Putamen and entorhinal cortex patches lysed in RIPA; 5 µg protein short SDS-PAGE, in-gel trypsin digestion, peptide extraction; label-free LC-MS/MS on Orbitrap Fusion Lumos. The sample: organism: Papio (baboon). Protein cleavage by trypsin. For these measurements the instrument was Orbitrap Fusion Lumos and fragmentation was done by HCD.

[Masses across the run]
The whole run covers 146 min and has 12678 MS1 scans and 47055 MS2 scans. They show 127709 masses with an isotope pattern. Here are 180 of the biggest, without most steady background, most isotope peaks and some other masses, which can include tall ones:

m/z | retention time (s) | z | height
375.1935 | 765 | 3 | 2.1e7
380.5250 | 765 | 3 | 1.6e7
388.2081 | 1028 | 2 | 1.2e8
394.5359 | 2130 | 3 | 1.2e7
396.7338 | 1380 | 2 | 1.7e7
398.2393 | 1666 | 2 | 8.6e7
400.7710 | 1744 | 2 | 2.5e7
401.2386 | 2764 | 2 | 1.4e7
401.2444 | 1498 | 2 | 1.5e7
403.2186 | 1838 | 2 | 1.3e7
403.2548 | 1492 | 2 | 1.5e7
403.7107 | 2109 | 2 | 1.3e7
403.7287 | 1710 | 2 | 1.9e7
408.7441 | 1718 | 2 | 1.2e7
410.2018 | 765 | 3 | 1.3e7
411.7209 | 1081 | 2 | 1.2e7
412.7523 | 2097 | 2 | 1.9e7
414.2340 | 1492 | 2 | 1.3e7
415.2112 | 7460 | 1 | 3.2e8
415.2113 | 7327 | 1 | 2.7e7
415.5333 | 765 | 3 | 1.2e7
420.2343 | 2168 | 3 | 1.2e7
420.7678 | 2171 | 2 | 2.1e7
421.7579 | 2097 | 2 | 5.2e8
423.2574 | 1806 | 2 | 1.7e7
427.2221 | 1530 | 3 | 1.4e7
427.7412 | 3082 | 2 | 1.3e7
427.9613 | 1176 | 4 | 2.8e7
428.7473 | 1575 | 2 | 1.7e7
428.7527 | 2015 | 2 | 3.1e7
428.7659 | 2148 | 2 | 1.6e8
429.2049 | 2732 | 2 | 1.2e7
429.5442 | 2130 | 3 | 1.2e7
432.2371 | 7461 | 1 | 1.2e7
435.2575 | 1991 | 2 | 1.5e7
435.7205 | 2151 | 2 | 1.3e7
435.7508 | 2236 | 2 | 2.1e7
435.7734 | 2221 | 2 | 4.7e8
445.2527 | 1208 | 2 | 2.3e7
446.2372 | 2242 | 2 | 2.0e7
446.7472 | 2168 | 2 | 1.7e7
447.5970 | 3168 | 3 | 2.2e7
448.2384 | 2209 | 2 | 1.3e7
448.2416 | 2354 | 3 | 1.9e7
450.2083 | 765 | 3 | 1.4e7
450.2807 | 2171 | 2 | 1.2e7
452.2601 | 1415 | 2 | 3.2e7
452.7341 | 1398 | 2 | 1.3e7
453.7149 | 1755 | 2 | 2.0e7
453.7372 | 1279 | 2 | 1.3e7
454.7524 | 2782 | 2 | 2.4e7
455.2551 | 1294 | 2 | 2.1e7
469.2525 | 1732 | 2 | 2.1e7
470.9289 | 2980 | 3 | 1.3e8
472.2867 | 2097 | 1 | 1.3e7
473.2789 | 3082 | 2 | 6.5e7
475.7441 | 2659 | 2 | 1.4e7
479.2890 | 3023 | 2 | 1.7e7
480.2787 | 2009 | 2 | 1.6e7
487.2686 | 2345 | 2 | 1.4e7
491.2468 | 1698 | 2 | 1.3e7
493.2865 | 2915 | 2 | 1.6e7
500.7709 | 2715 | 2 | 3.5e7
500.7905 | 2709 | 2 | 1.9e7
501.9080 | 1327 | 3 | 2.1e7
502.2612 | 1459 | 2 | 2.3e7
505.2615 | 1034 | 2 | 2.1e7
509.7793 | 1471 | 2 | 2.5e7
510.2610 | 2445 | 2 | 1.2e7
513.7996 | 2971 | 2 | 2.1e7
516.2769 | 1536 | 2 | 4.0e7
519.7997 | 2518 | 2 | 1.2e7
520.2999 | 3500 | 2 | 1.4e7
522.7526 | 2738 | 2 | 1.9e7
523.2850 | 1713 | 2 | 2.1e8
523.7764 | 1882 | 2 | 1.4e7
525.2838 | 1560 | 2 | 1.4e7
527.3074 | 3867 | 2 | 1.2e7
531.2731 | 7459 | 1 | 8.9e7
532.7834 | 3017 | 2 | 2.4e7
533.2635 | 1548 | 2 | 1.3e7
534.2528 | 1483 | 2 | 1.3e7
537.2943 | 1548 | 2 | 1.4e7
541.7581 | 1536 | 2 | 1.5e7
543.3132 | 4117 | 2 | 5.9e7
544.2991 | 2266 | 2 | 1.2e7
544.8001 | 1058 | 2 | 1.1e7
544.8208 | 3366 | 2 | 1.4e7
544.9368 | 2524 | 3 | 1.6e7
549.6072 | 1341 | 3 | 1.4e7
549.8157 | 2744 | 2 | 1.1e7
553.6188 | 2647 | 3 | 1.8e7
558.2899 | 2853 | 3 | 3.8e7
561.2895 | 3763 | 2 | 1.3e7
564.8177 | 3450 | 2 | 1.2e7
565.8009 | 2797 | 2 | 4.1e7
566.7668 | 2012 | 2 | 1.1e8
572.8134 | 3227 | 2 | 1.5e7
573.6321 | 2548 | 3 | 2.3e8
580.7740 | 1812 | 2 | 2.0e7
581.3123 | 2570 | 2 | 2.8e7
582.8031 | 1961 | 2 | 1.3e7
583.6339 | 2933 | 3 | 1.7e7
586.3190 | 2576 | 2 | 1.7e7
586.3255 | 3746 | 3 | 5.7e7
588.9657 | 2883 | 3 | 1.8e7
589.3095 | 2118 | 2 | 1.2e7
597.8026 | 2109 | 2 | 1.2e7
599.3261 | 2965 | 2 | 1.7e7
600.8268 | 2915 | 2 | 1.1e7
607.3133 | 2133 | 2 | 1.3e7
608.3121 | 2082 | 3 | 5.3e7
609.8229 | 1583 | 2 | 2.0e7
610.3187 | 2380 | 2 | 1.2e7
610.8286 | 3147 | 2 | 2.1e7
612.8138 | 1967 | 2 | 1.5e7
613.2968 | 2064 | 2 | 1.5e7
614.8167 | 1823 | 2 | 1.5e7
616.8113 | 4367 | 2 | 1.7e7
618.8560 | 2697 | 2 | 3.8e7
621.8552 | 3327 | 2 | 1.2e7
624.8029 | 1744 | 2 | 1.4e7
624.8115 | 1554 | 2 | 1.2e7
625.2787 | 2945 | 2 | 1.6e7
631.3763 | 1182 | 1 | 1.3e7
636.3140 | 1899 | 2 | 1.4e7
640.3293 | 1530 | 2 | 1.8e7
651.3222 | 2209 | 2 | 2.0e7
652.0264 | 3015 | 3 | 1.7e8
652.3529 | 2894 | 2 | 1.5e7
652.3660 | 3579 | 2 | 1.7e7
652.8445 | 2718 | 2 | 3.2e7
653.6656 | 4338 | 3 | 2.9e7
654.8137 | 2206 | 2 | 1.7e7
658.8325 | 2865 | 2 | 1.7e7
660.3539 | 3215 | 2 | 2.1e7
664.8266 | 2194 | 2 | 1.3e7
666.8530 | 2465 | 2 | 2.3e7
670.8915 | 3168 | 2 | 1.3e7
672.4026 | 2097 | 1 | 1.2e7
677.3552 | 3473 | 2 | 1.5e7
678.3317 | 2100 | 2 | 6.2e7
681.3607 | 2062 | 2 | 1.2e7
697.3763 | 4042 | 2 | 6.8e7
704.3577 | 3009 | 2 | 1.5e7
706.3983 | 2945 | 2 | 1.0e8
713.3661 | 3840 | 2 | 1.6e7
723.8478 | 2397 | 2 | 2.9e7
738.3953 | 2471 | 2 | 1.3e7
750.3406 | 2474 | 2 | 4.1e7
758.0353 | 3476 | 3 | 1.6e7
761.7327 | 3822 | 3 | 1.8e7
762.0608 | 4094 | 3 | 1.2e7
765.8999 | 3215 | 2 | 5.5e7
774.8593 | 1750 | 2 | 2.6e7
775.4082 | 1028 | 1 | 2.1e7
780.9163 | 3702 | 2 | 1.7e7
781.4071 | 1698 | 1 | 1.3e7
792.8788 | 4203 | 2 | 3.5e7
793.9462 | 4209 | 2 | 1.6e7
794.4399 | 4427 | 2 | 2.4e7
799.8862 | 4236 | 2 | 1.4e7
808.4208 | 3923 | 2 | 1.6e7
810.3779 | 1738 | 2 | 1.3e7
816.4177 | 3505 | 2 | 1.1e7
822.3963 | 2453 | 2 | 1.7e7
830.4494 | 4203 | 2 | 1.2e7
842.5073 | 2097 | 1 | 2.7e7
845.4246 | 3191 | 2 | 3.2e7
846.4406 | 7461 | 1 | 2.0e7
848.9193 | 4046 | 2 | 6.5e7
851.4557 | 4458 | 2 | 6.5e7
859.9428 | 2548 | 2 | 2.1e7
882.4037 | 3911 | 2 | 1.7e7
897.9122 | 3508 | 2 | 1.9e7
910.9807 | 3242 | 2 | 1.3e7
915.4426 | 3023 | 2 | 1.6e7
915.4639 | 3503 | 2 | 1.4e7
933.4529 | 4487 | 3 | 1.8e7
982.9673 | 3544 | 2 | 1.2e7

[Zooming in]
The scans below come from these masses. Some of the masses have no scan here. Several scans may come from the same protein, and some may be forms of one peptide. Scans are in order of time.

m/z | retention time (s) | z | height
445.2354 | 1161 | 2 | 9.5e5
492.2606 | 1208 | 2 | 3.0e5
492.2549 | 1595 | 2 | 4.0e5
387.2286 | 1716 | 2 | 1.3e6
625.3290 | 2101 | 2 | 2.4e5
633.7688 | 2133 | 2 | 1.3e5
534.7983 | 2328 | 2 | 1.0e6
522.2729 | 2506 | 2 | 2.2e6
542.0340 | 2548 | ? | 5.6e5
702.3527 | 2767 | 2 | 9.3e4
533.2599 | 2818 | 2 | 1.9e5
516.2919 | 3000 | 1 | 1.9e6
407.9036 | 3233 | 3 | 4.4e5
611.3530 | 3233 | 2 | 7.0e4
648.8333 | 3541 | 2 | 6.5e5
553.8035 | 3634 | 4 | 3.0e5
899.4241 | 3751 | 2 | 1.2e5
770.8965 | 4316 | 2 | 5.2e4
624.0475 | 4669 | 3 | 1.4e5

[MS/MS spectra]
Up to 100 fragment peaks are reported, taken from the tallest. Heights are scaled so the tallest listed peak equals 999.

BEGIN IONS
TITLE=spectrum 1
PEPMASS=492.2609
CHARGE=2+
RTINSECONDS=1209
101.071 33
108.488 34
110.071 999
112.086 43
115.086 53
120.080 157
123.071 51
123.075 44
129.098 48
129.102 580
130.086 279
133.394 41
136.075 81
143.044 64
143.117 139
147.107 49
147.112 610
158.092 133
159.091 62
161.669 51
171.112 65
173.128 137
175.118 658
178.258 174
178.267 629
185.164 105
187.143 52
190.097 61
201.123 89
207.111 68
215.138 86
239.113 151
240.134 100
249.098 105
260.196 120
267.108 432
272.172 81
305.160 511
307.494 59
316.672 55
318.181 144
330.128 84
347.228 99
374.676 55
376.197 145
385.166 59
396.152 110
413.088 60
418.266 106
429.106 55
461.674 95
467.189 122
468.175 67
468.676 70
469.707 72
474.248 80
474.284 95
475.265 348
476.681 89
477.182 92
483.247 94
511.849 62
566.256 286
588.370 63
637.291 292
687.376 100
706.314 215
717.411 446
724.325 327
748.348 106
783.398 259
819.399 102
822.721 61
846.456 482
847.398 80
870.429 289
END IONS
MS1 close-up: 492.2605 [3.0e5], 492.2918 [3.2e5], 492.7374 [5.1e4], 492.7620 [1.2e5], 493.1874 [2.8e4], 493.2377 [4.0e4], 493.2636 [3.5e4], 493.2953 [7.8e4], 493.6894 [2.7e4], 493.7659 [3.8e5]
Sequences that fit:
  HEEAVASLK - 0.99
Identified fragments:
mz,ion
110.071,immonium H
147.112,y1
129.102,y1-H2O
846.456,y8
717.411,y7
267.108,b2
724.325,b7
637.291,b6
566.256,b5
130.086,y1-NH3
706.314,b7-H2O
239.113,a2
143.117,int AV-CO
467.189,b4
260.196,y2
396.152,b3
418.266,y4
249.098,b2-H2O
819.399,b8-H2O
347.228,y3
201.123,y4-NH3++
330.128,int EEA
171.112,int AV
588.370,y6

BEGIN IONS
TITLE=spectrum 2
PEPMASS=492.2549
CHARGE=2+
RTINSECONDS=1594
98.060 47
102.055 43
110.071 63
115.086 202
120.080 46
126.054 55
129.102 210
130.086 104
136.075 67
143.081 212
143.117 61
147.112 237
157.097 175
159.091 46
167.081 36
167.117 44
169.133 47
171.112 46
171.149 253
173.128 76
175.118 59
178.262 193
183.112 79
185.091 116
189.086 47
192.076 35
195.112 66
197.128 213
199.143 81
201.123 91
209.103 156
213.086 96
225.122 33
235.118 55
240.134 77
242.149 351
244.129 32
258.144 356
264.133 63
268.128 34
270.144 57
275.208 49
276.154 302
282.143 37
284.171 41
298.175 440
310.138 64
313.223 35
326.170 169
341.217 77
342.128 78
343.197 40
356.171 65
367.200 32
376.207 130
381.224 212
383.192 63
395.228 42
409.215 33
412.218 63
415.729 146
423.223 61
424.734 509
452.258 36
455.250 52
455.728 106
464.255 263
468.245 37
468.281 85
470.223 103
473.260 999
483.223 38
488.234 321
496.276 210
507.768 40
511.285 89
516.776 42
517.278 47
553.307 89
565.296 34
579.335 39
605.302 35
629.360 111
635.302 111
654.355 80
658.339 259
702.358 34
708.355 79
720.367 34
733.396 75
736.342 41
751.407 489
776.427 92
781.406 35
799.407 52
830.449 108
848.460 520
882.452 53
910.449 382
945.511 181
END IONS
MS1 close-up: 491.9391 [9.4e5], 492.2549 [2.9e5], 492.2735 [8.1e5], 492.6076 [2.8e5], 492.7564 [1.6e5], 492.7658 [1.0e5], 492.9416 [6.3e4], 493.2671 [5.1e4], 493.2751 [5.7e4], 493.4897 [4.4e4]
Sequences that fit:
  SPPLSPEEK - 0.98
Identified fragments:
mz,ion
258.144,y2-H2O
276.154,y2
464.255,b5-H2O
147.112,y1
129.102,y1-H2O
157.097,a2
185.091,b2
130.086,y1-NH3
708.355,b7
264.133,b3-H2O
799.407,y7
102.055,immonium E
395.228,b4
282.143,b3
167.081,b2-H2O
781.406,y7-H2O
702.358,y6
Probable co-eluting peptide: AAVVTSPPPTTAPHK, charge 3, m/z 491.94; its peaks: b2 143.081, b3 242.149, y2 284.171, b4 341.217, y3 381.224, y4 452.258, y5 553.307, y6 654.355, y7 751.407, y8 848.460, y9 945.511

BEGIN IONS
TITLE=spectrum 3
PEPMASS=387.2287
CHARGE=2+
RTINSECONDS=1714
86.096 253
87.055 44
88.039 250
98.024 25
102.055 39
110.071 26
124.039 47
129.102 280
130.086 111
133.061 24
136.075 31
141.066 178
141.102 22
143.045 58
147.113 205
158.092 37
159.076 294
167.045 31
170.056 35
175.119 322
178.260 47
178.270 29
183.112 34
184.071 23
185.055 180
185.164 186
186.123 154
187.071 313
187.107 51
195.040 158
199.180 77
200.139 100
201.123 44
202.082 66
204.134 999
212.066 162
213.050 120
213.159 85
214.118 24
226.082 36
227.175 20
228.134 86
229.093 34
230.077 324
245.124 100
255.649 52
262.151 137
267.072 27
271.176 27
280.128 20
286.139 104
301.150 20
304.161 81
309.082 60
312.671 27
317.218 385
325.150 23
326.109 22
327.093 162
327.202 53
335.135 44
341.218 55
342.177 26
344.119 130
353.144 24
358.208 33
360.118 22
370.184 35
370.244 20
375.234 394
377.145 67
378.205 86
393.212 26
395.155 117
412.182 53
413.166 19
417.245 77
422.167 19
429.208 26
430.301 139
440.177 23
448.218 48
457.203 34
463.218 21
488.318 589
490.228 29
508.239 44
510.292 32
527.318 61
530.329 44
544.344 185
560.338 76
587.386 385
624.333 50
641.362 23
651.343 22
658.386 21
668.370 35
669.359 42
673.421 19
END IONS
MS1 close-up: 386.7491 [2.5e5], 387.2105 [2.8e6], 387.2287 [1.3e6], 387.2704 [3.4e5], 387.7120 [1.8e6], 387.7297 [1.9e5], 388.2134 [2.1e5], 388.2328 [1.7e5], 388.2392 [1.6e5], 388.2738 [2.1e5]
Sequences that fit:
  GEVLISR - 0.70
Identified fragments:
mz,ion
488.318,y4
375.234,y3
587.386,y5
175.119,y1
187.071,b2
159.076,a2
86.096,immonium L/I
262.151,y2
286.139,b3
245.124,y2-NH3
102.055,immonium E
158.092,y1-NH3
358.208,y3-NH3
Probable co-eluting peptide: DNNLLGK, charge 2, m/z 387.21; its peaks: y1 147.113, y2 204.134, b2 230.077, y3 317.218, b3 344.119, y4 430.301, b4 457.203, y5 544.344, y6 658.386

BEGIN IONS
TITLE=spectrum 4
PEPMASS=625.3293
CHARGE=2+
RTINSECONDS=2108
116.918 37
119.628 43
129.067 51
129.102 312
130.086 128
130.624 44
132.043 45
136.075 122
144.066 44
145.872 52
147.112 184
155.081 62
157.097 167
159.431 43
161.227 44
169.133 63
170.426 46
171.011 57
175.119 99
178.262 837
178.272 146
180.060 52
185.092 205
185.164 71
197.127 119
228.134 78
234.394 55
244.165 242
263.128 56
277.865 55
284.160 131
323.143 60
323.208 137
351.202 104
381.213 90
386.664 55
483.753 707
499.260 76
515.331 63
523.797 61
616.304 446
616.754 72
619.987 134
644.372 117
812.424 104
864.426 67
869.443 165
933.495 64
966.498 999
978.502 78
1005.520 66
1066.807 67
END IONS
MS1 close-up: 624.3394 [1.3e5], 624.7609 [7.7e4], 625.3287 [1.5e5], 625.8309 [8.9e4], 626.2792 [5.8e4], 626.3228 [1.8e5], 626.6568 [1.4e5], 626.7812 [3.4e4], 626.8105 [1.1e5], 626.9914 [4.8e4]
Sequences that fit:
  SPVPGPVPGASER - 0.99
Identified fragments:
mz,ion
966.498,y10
483.753,y10++
616.304,y6
185.092,b2
157.097,a2
869.443,y9
284.160,b3
197.127,int PV
812.424,y8
351.202,int PVPG
175.119,y1
381.213,b4
169.133,int PV-CO
155.081,int PG
129.067,int GA

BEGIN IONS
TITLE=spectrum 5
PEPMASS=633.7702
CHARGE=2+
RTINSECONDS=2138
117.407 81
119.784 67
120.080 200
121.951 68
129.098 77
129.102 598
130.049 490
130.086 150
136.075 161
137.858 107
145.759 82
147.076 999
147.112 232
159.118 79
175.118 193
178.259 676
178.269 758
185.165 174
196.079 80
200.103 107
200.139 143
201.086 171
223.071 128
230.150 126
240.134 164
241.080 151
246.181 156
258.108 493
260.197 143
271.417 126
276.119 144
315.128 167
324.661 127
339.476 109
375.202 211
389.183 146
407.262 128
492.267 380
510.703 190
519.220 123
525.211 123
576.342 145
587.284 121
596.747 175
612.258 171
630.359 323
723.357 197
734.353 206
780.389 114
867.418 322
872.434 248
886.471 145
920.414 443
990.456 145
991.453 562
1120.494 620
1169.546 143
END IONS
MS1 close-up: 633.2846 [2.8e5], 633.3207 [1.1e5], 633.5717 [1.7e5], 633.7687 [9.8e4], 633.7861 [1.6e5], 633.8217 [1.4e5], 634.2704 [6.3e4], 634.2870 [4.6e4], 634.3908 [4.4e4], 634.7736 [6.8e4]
Sequences that fit: unidentified

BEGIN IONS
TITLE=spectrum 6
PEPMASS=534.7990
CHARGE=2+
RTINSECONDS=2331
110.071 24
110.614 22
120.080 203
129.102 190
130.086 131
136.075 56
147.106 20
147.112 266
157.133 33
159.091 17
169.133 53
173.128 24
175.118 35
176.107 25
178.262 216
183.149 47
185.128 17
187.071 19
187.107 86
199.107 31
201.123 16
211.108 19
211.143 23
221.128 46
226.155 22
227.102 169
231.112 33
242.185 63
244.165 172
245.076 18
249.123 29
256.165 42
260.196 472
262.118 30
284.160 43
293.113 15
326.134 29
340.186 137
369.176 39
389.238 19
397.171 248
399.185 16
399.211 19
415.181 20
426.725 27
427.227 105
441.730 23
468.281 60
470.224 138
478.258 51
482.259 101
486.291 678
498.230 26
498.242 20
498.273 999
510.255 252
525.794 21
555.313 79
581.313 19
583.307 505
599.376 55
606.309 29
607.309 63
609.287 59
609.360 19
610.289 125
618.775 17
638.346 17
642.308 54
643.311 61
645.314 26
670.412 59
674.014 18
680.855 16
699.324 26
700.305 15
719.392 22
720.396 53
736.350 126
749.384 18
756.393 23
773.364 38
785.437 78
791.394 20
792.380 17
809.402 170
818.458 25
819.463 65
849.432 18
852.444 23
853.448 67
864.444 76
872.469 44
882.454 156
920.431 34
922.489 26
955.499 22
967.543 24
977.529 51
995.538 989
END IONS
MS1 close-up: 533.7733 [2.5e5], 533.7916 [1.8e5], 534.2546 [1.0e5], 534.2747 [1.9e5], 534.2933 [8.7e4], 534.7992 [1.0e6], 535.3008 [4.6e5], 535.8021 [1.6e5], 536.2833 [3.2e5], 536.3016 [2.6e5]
Sequences that fit:
  AVSLPDPELK - 0.90
Identified fragments:
mz,ion
486.291,y4
583.307,b6
260.196,y2
147.112,y1
129.102,y1-H2O
809.402,b8
340.186,int PEL
130.086,y1-NH3
555.313,a6
242.185,y2-H2O
468.281,b5
922.489,b9
525.794,prec-H2O++
791.394,b8-H2O
389.238,y3

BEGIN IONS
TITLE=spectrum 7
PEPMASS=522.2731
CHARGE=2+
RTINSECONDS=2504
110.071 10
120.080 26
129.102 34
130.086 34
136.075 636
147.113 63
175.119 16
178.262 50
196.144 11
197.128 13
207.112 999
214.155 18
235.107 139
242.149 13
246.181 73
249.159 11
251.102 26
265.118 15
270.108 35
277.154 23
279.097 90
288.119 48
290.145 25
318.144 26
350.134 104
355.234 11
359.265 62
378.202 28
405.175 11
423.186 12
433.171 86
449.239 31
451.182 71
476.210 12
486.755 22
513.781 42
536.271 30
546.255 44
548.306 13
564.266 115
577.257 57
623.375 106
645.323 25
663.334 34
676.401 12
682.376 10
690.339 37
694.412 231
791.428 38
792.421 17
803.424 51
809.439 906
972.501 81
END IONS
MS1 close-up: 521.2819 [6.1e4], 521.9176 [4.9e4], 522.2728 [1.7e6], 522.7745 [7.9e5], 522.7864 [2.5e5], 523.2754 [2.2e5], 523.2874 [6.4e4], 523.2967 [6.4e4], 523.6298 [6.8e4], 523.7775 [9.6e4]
Sequences that fit:
  AYDATYLVK - 0.99
Identified fragments:
mz,ion
207.112,a2
809.439,y7
136.075,immonium Y
694.412,y6
235.107,b2
623.375,y5
350.134,b3
279.097,int YD
972.501,y8
246.181,y2
451.182,int YDAT
147.113,y1
359.265,y3
288.119,int DAT
791.428,y7-H2O
270.108,int DAT-H2O
129.102,y1-H2O
130.086,y1-NH3
449.239,int ATYL
378.202,int TYL
251.102,int YD-CO
277.154,int YL
486.755,y8++
265.118,int TY
676.401,y6-H2O
249.159,int YL-CO
Probable co-eluting peptide: QLLLTADDR, charge 2, m/z 522.79; its peaks: y1 175.119, b2 242.149, y2 290.145, b3 355.234, y3 405.175, y4 476.210, y5 577.257, y6 690.339, y7 803.424

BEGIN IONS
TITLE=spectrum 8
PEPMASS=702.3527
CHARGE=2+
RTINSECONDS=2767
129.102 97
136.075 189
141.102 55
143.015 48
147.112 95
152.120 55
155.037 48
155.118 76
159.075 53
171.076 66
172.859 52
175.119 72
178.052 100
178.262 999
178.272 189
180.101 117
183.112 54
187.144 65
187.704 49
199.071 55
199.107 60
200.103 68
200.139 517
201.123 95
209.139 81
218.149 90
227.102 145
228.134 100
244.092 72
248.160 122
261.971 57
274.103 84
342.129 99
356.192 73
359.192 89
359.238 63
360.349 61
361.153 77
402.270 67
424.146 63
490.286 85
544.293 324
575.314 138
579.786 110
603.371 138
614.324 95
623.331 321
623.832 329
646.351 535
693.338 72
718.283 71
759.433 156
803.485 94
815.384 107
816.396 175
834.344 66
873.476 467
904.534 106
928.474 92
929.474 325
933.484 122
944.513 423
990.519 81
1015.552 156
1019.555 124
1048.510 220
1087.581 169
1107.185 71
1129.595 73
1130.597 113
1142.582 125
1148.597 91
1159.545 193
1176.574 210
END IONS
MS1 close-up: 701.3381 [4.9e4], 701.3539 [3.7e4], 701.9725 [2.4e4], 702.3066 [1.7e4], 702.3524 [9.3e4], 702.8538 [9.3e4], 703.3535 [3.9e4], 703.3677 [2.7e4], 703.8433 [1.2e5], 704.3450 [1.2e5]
Sequences that fit:
  NIQDTSDLDAIAK - 0.99
Identified fragments:
mz,ion
200.139,a2
1048.510,y10
1176.574,y11
1159.545,y11-NH3
933.484,y9
579.786,y11-H2O++
228.134,b2
129.102,y1-H2O
201.123,y2-NH3
147.112,y1
218.149,y2
356.192,b3
402.270,y4
Probable co-eluting peptide: SGENAANIASELAR, charge 2, m/z 701.85; its peaks: y1 175.119, b3 274.103, y3 359.238, y5 575.314, y6 646.351, y7 759.433, y8 873.476, y9 944.513, y10 1015.552, y11 1129.595

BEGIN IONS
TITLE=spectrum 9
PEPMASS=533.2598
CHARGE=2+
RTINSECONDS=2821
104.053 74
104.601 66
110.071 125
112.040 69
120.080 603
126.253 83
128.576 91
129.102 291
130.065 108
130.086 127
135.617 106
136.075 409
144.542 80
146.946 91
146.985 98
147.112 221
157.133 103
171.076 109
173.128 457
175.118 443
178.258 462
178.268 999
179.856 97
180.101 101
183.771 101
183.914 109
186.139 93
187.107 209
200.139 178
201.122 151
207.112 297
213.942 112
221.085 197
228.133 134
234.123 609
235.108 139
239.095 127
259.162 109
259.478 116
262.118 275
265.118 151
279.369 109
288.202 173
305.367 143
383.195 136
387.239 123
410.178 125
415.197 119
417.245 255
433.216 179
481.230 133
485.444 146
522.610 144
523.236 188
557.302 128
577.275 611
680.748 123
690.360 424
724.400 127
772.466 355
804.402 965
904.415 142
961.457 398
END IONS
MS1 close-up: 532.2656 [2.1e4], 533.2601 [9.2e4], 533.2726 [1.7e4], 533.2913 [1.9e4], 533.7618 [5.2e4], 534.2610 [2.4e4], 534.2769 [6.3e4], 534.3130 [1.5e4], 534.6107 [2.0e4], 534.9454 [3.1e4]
Sequences that fit:
  NFNIC[+57.0215]LER - 0.99
Identified fragments:
mz,ion
804.402,y6
577.275,y4
234.123,a2
120.080,immonium F
175.118,y1
690.360,y5
262.118,b2
417.245,y3

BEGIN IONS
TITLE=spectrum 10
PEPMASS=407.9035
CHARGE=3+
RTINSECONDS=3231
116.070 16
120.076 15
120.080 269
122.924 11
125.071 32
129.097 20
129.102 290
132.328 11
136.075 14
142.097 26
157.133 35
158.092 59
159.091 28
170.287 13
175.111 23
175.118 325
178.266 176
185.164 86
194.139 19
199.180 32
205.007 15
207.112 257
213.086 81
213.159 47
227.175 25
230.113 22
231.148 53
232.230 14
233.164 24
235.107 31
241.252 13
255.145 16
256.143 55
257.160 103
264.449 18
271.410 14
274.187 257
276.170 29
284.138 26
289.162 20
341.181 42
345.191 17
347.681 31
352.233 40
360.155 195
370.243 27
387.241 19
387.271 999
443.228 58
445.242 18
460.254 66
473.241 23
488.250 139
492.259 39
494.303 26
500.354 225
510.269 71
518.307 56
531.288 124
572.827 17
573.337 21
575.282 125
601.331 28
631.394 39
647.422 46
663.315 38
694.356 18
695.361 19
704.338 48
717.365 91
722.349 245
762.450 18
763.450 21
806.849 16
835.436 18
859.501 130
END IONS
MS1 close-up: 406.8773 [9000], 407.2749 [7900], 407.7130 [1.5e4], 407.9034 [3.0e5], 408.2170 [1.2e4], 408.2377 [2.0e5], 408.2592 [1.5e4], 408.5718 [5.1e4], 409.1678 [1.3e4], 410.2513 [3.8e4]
Sequences that fit:
  SFKPDFILVR - 0.99
Identified fragments:
mz,ion
387.271,y3
175.118,y1
120.080,immonium F
274.187,y2
207.112,a2
722.349,b6
500.354,y4
360.155,int PDF
488.250,int FKPD
859.501,y7
575.282,b5
257.160,y2-NH3
185.164,int LV-CO
213.086,int PD
460.254,b4
158.092,y1-NH3
443.228,b4-NH3
704.338,b6-H2O
213.159,int LV
647.422,y5
341.181,int KPD
199.180,int IL-CO
235.107,b2
276.170,int FK
370.243,y3-NH3
494.303,y8++
227.175,int IL
473.241,int PDFI
194.139,y3++
835.436,b7
694.356,a6
762.450,y6
345.191,b3-H2O

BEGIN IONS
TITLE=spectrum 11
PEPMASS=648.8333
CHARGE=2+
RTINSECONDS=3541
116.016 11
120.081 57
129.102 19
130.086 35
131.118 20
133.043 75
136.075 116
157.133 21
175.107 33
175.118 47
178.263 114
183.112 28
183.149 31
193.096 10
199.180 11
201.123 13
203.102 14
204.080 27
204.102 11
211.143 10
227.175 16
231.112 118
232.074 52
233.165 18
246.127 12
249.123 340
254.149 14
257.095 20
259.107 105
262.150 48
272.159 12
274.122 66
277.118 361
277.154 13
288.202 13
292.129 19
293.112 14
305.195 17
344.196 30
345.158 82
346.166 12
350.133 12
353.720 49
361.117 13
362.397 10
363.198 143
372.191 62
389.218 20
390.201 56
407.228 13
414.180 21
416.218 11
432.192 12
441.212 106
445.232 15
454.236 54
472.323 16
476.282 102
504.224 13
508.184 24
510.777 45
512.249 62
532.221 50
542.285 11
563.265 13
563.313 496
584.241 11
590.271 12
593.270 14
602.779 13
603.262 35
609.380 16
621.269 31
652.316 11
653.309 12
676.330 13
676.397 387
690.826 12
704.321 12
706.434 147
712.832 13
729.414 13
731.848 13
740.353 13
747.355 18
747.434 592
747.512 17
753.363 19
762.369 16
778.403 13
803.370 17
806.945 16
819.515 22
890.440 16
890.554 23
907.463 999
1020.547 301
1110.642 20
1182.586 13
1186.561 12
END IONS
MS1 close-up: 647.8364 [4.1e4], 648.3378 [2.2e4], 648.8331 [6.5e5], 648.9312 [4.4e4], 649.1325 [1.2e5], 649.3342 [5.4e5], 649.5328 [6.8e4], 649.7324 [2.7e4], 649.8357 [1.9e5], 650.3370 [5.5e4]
Sequences that fit:
  EFIC[+57.0215]ALSITSR - 0.99
Identified fragments:
mz,ion
907.463,y8
747.434,y7
563.313,y5
676.397,y6
277.118,b2
249.123,a2
1020.547,y9
363.198,y3
259.107,b2-H2O
476.282,y4
345.158,int IC[+57.0215]A
133.043,immonium C(cam)
274.122,int IC[+57.0215]
372.191,b3-H2O
120.081,immonium F
390.201,b3
454.236,y8++
232.074,int C[+57.0215]A
532.221,b4-H2O
262.150,y2
175.118,y1
510.777,y9++
603.262,b5-H2O
621.269,b5
183.112,int LS-H2O
204.080,int C[+57.0215]A-CO
803.370,b7-H2O
890.440,y8-NH3
445.232,y8-H2O++
593.270,a5
254.149,int ALS-H2O
201.123,int LS
272.159,int ALS
246.127,int IC[+57.0215]-CO
432.192,int C[+57.0215]ALS

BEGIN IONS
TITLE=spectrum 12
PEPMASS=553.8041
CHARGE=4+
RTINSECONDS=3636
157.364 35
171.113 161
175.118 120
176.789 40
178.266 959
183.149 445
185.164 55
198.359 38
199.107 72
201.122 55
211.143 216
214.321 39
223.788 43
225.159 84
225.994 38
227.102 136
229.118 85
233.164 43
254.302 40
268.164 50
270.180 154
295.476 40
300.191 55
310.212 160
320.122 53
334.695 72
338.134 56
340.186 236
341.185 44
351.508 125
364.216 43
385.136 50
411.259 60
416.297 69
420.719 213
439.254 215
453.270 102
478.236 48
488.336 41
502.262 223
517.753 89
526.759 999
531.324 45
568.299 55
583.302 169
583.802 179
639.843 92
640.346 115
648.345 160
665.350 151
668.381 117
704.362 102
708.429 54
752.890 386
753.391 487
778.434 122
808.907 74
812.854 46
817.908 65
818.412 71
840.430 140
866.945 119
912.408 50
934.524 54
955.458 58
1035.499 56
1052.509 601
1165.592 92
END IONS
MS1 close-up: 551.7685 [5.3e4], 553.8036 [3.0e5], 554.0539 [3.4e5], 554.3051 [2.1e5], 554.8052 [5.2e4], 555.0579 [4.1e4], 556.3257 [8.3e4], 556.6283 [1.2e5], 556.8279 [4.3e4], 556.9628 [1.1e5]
Sequences that fit:
  GIVPIVEPEILPDGDHDLKR - 0.99
Identified fragments:
mz,ion
526.759,y9++
1052.509,y9
753.391,y13++ isotope
183.149,int PI-CO
752.890,y13++
340.186,int PEI
502.262,y13+++
211.143,int PI
439.254,int PIVE
420.719,y7++
583.802,y10++ isotope
583.302,y10++
171.113,b2
310.212,int IVP
648.345,y17+++
270.180,b3
665.350,int PIVEPE
840.430,y7
227.102,int EP
351.508,y9+++
175.118,y1
866.945,y15++
668.381,y5
640.346,y11++ isotope
453.270,int PEIL
704.362,y12++
639.843,y11++
1165.592,y10
517.753,y9-H2O++
229.118,int VE
199.107,int EP-CO
334.695,y5++
416.297,y3
955.458,y8
201.122,int VE-CO
708.429,b7
934.524,b9
385.136,int PDGD
478.236,y8++
531.324,y4

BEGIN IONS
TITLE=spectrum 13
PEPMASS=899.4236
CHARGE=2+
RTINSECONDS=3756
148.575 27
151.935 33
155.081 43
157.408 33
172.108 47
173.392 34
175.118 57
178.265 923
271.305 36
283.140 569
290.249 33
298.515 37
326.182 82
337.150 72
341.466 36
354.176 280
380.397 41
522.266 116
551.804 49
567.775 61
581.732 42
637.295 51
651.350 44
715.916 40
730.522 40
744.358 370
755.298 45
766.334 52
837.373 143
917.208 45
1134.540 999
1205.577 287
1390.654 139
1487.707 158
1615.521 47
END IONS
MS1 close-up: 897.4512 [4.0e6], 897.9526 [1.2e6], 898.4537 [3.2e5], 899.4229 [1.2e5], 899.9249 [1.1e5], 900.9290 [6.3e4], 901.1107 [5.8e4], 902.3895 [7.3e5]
Sequences that fit:
  FYPGQAPSLAEDFAER - 0.99
Identified fragments:
mz,ion
1134.540,y10
283.140,a2
744.358,y14++
1205.577,y11
354.176,int PGQA
1487.707,y14
837.373,y7
1390.654,y13
522.266,y4
567.775,y10++
175.118,y1
766.334,y6
637.295,y5
155.081,int PG

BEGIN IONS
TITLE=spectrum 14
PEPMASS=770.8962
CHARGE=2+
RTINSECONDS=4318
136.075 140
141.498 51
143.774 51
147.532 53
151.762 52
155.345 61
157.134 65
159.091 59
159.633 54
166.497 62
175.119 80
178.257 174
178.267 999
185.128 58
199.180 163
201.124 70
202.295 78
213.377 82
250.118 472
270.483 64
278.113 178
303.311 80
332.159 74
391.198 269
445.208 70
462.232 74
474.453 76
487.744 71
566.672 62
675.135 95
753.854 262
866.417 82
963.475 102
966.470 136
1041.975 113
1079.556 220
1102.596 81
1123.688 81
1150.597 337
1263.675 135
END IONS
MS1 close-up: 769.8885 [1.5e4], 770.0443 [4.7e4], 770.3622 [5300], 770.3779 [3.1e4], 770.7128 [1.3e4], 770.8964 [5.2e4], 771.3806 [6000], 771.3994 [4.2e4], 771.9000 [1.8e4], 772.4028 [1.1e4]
Sequences that fit:
  NYIALEDFVEVTK - 0.90
Identified fragments:
mz,ion
250.118,a2
1150.597,y10
391.198,b3
1079.556,y9
278.113,b2
136.075,immonium Y
966.470,b8
1263.675,y11
462.232,b4
445.208,b4-NH3

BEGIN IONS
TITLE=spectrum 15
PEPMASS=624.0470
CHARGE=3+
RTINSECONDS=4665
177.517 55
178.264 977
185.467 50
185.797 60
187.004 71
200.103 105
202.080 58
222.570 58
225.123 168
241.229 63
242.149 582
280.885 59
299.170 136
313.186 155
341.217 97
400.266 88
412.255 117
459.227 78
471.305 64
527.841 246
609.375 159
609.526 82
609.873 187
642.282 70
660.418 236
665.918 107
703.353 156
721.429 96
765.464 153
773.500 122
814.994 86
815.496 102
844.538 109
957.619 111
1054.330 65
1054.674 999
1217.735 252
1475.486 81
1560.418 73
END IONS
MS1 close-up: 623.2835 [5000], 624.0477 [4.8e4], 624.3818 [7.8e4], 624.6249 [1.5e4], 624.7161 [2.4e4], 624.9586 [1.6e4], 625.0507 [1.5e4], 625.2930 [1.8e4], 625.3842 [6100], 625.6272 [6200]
Sequences that fit:
  LQVAQLYPIAIFIKPR - 0.99
Identified fragments:
mz,ion
1054.674,y9
242.149,b2
1217.735,y10
527.841,y9++
660.418,y5
609.873,y10++ isotope
225.123,b2-NH3
609.375,y10++
313.186,int AQL
765.464,y13++
299.170,int QVA
773.500,y6
412.255,b4
957.619,y8
844.538,y7
665.918,y11++
200.103,int AQ
815.496,y14++ isotope
341.217,b3
721.429,y12-NH3++
400.266,y3
814.994,y14++

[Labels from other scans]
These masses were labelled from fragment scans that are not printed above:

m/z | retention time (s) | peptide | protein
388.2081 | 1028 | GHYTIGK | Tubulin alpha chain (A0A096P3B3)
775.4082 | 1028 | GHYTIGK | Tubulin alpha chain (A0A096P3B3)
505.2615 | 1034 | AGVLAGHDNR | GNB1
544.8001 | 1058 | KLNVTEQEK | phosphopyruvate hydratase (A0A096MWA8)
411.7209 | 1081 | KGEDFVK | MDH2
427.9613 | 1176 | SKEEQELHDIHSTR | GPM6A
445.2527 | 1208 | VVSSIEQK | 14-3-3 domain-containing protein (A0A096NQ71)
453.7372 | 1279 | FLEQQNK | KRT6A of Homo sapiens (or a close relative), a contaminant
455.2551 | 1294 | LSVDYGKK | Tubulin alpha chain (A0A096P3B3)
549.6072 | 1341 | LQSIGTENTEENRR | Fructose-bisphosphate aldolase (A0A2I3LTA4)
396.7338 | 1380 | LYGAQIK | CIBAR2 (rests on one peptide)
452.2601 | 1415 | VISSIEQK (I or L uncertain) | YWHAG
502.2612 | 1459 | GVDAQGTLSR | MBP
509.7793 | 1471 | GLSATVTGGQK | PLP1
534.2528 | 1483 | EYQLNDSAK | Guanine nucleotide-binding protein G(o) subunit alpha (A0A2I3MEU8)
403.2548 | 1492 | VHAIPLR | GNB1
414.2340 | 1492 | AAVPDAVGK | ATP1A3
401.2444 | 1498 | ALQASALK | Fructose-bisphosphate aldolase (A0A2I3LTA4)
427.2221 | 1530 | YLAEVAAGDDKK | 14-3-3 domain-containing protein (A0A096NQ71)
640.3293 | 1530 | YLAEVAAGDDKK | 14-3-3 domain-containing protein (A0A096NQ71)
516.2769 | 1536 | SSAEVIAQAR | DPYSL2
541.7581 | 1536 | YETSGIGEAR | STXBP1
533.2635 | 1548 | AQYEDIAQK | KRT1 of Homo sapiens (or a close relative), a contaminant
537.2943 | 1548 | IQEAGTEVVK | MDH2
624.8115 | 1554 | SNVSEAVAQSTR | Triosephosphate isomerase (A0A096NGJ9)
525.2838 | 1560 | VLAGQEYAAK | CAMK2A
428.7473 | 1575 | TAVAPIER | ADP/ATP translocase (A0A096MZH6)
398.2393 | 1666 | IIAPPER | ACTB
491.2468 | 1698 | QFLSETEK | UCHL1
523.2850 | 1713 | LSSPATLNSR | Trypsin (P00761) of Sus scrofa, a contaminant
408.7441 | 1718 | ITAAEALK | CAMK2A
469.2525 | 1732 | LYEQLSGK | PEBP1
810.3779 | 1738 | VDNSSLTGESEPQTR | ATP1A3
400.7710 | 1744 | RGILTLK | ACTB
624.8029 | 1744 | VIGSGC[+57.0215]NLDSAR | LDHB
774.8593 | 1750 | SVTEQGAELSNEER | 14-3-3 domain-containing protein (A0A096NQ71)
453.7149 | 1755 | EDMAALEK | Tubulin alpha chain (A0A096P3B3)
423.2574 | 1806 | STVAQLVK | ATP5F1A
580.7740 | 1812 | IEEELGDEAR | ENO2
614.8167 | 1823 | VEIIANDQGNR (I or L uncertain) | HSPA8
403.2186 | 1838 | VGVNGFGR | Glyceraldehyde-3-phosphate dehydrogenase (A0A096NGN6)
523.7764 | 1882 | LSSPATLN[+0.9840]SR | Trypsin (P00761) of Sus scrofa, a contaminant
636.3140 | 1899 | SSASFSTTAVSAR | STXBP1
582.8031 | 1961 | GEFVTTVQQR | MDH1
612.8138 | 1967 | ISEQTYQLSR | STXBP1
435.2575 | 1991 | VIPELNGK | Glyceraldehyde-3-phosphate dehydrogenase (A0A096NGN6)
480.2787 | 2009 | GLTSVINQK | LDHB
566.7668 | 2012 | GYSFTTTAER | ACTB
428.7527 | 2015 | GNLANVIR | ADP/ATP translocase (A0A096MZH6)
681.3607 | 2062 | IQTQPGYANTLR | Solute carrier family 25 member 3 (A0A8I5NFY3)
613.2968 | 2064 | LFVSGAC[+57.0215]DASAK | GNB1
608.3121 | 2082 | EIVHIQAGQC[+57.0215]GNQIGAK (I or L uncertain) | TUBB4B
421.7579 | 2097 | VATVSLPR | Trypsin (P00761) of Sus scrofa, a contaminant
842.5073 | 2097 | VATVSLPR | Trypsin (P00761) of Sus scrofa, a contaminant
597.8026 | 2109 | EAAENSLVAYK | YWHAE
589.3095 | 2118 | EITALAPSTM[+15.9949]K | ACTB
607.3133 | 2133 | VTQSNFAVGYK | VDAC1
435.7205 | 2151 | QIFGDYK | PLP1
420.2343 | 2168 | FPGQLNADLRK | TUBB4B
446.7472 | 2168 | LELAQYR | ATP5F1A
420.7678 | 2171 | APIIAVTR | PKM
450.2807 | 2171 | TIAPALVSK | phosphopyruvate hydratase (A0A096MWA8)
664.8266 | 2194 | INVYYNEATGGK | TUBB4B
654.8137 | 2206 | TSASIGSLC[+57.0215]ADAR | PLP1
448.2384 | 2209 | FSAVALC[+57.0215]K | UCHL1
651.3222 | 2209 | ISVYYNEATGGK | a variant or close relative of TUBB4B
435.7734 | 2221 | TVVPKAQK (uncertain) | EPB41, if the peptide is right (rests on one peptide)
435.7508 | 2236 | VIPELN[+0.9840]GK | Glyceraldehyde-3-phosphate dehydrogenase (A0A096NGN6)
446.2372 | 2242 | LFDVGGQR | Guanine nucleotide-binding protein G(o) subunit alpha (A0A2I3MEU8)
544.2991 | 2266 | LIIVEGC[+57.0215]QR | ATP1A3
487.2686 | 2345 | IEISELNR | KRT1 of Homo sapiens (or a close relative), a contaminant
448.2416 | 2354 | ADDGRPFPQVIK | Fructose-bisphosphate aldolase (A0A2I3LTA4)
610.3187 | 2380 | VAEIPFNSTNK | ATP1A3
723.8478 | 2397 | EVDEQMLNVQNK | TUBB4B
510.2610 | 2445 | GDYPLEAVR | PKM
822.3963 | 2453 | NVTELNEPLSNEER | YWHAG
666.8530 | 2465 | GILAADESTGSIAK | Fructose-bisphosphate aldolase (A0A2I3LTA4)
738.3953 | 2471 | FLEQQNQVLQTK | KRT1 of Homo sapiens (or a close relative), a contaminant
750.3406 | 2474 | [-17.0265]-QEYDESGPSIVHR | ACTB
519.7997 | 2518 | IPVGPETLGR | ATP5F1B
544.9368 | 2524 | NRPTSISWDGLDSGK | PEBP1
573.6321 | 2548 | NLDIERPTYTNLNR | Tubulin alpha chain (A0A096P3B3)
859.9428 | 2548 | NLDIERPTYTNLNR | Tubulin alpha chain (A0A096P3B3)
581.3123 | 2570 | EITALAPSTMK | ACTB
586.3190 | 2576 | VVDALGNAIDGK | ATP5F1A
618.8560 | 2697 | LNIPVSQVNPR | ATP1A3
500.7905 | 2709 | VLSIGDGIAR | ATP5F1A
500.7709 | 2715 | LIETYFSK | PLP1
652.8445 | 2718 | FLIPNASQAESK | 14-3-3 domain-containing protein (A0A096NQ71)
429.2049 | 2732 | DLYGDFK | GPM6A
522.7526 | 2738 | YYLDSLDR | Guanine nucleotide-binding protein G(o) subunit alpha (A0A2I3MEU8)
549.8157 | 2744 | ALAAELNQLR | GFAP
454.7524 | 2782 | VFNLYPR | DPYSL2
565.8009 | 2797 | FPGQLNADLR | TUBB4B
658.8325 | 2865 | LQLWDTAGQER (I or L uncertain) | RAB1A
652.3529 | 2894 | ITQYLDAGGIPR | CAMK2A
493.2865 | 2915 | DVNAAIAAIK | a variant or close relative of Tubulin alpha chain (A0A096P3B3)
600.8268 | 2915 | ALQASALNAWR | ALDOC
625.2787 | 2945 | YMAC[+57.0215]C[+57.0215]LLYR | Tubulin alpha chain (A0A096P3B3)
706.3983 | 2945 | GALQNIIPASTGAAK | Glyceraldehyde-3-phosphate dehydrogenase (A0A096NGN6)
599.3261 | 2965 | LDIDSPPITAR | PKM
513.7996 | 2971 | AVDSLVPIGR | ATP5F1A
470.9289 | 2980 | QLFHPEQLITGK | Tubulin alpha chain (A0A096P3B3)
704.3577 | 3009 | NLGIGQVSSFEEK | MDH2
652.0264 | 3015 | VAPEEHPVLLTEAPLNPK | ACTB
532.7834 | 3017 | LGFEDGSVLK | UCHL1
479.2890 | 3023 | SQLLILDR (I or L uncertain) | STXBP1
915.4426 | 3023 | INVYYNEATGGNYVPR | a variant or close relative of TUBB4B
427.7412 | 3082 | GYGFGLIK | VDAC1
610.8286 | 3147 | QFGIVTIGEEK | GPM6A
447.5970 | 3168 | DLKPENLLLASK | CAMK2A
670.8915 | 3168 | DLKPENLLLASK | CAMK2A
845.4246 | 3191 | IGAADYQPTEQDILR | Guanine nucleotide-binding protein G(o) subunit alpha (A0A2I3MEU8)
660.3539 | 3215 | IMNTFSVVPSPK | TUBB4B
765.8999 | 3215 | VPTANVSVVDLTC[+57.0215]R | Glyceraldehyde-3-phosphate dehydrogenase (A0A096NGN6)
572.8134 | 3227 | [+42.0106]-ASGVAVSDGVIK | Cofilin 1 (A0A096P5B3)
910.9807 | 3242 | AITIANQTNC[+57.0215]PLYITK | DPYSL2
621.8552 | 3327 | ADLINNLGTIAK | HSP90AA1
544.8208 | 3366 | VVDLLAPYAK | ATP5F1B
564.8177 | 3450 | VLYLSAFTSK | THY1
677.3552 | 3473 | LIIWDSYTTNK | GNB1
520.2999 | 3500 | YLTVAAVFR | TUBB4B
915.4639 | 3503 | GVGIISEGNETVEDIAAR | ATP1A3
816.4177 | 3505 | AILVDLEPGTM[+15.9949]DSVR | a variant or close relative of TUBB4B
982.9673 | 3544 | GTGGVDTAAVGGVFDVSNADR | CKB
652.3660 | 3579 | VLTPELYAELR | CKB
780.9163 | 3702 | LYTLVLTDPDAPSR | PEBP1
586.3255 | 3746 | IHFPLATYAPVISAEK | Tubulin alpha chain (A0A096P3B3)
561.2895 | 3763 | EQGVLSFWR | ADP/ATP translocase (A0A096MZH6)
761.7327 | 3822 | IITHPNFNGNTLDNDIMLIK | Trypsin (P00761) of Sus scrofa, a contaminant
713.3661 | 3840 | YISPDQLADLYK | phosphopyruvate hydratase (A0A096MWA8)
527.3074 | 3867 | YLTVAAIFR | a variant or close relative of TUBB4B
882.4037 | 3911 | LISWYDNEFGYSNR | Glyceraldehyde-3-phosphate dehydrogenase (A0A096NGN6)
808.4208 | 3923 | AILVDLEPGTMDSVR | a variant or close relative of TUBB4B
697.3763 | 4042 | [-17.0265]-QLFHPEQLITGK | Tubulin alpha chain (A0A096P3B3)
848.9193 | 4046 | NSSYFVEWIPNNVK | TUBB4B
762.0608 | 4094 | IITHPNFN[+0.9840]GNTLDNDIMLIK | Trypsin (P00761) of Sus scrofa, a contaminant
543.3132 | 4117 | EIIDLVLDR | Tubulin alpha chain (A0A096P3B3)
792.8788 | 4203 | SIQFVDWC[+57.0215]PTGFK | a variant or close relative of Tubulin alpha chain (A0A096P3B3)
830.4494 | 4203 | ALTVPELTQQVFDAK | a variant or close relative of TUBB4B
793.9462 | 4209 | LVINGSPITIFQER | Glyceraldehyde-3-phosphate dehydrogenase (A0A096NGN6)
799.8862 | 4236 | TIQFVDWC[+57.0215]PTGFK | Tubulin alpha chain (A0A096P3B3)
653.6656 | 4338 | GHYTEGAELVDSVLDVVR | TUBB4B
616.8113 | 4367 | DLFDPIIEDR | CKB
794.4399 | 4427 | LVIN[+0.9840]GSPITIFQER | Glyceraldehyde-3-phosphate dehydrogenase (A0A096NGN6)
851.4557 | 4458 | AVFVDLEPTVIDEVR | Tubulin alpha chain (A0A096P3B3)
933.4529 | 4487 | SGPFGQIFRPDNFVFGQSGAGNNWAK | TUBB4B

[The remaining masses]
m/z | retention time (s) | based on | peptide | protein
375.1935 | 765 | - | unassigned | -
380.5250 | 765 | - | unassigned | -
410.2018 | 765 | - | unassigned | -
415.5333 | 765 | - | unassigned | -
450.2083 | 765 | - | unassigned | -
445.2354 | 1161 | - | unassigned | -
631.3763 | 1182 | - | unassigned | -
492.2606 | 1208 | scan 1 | HEEAVASLK | DLG3
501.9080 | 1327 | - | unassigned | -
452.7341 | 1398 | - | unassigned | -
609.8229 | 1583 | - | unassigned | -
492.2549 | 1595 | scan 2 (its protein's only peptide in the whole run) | SPPLSPEEK | AHI1 (rests on one peptide)
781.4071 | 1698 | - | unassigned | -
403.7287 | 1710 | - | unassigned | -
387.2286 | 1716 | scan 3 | GEVLISR (uncertain) | AP2M1, if the peptide is right
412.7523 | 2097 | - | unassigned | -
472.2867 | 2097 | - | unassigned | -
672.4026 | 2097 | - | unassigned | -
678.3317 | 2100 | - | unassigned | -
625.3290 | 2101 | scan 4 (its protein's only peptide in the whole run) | SPVPGPVPGASER | SLC7A10 (rests on one peptide)
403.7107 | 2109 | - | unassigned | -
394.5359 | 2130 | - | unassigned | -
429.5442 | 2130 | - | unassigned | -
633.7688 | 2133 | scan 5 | unassigned | -
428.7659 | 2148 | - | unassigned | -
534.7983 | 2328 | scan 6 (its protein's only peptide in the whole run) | AVSLPDPELK | MAST4 (rests on one peptide)
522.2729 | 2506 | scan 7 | AYDATYLVK | ESD
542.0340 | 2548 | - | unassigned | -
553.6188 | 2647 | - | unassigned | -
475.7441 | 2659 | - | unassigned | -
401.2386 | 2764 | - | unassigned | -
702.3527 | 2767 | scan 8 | NIQDTSDLDAIAK | FAM120A
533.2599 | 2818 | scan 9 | NFNIC[+57.0215]LER | RPH3A
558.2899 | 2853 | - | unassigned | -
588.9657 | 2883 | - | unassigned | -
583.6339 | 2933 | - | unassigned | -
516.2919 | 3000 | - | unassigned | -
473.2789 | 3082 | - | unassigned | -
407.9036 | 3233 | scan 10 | SFKPDFILVR | SYN3
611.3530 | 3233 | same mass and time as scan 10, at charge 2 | SFKPDFILVR | SYN3
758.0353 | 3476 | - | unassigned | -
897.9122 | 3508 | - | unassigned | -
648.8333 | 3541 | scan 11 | EFIC[+57.0215]ALSITSR | Visinin-like protein 1 (A0A096N8T0)
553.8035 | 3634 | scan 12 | GIVPIVEPEILPDGDHDLKR | Fructose-bisphosphate aldolase (A0A2I3LTA4)
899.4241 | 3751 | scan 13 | FYPGQAPSLAEDFAER | Mitochondrial chaperone BCS1 (A0A096N224)
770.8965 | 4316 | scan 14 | NYIALEDFVEVTK | WFS1
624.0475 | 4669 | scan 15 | LQVAQLYPIAIFIKPR | DLG2
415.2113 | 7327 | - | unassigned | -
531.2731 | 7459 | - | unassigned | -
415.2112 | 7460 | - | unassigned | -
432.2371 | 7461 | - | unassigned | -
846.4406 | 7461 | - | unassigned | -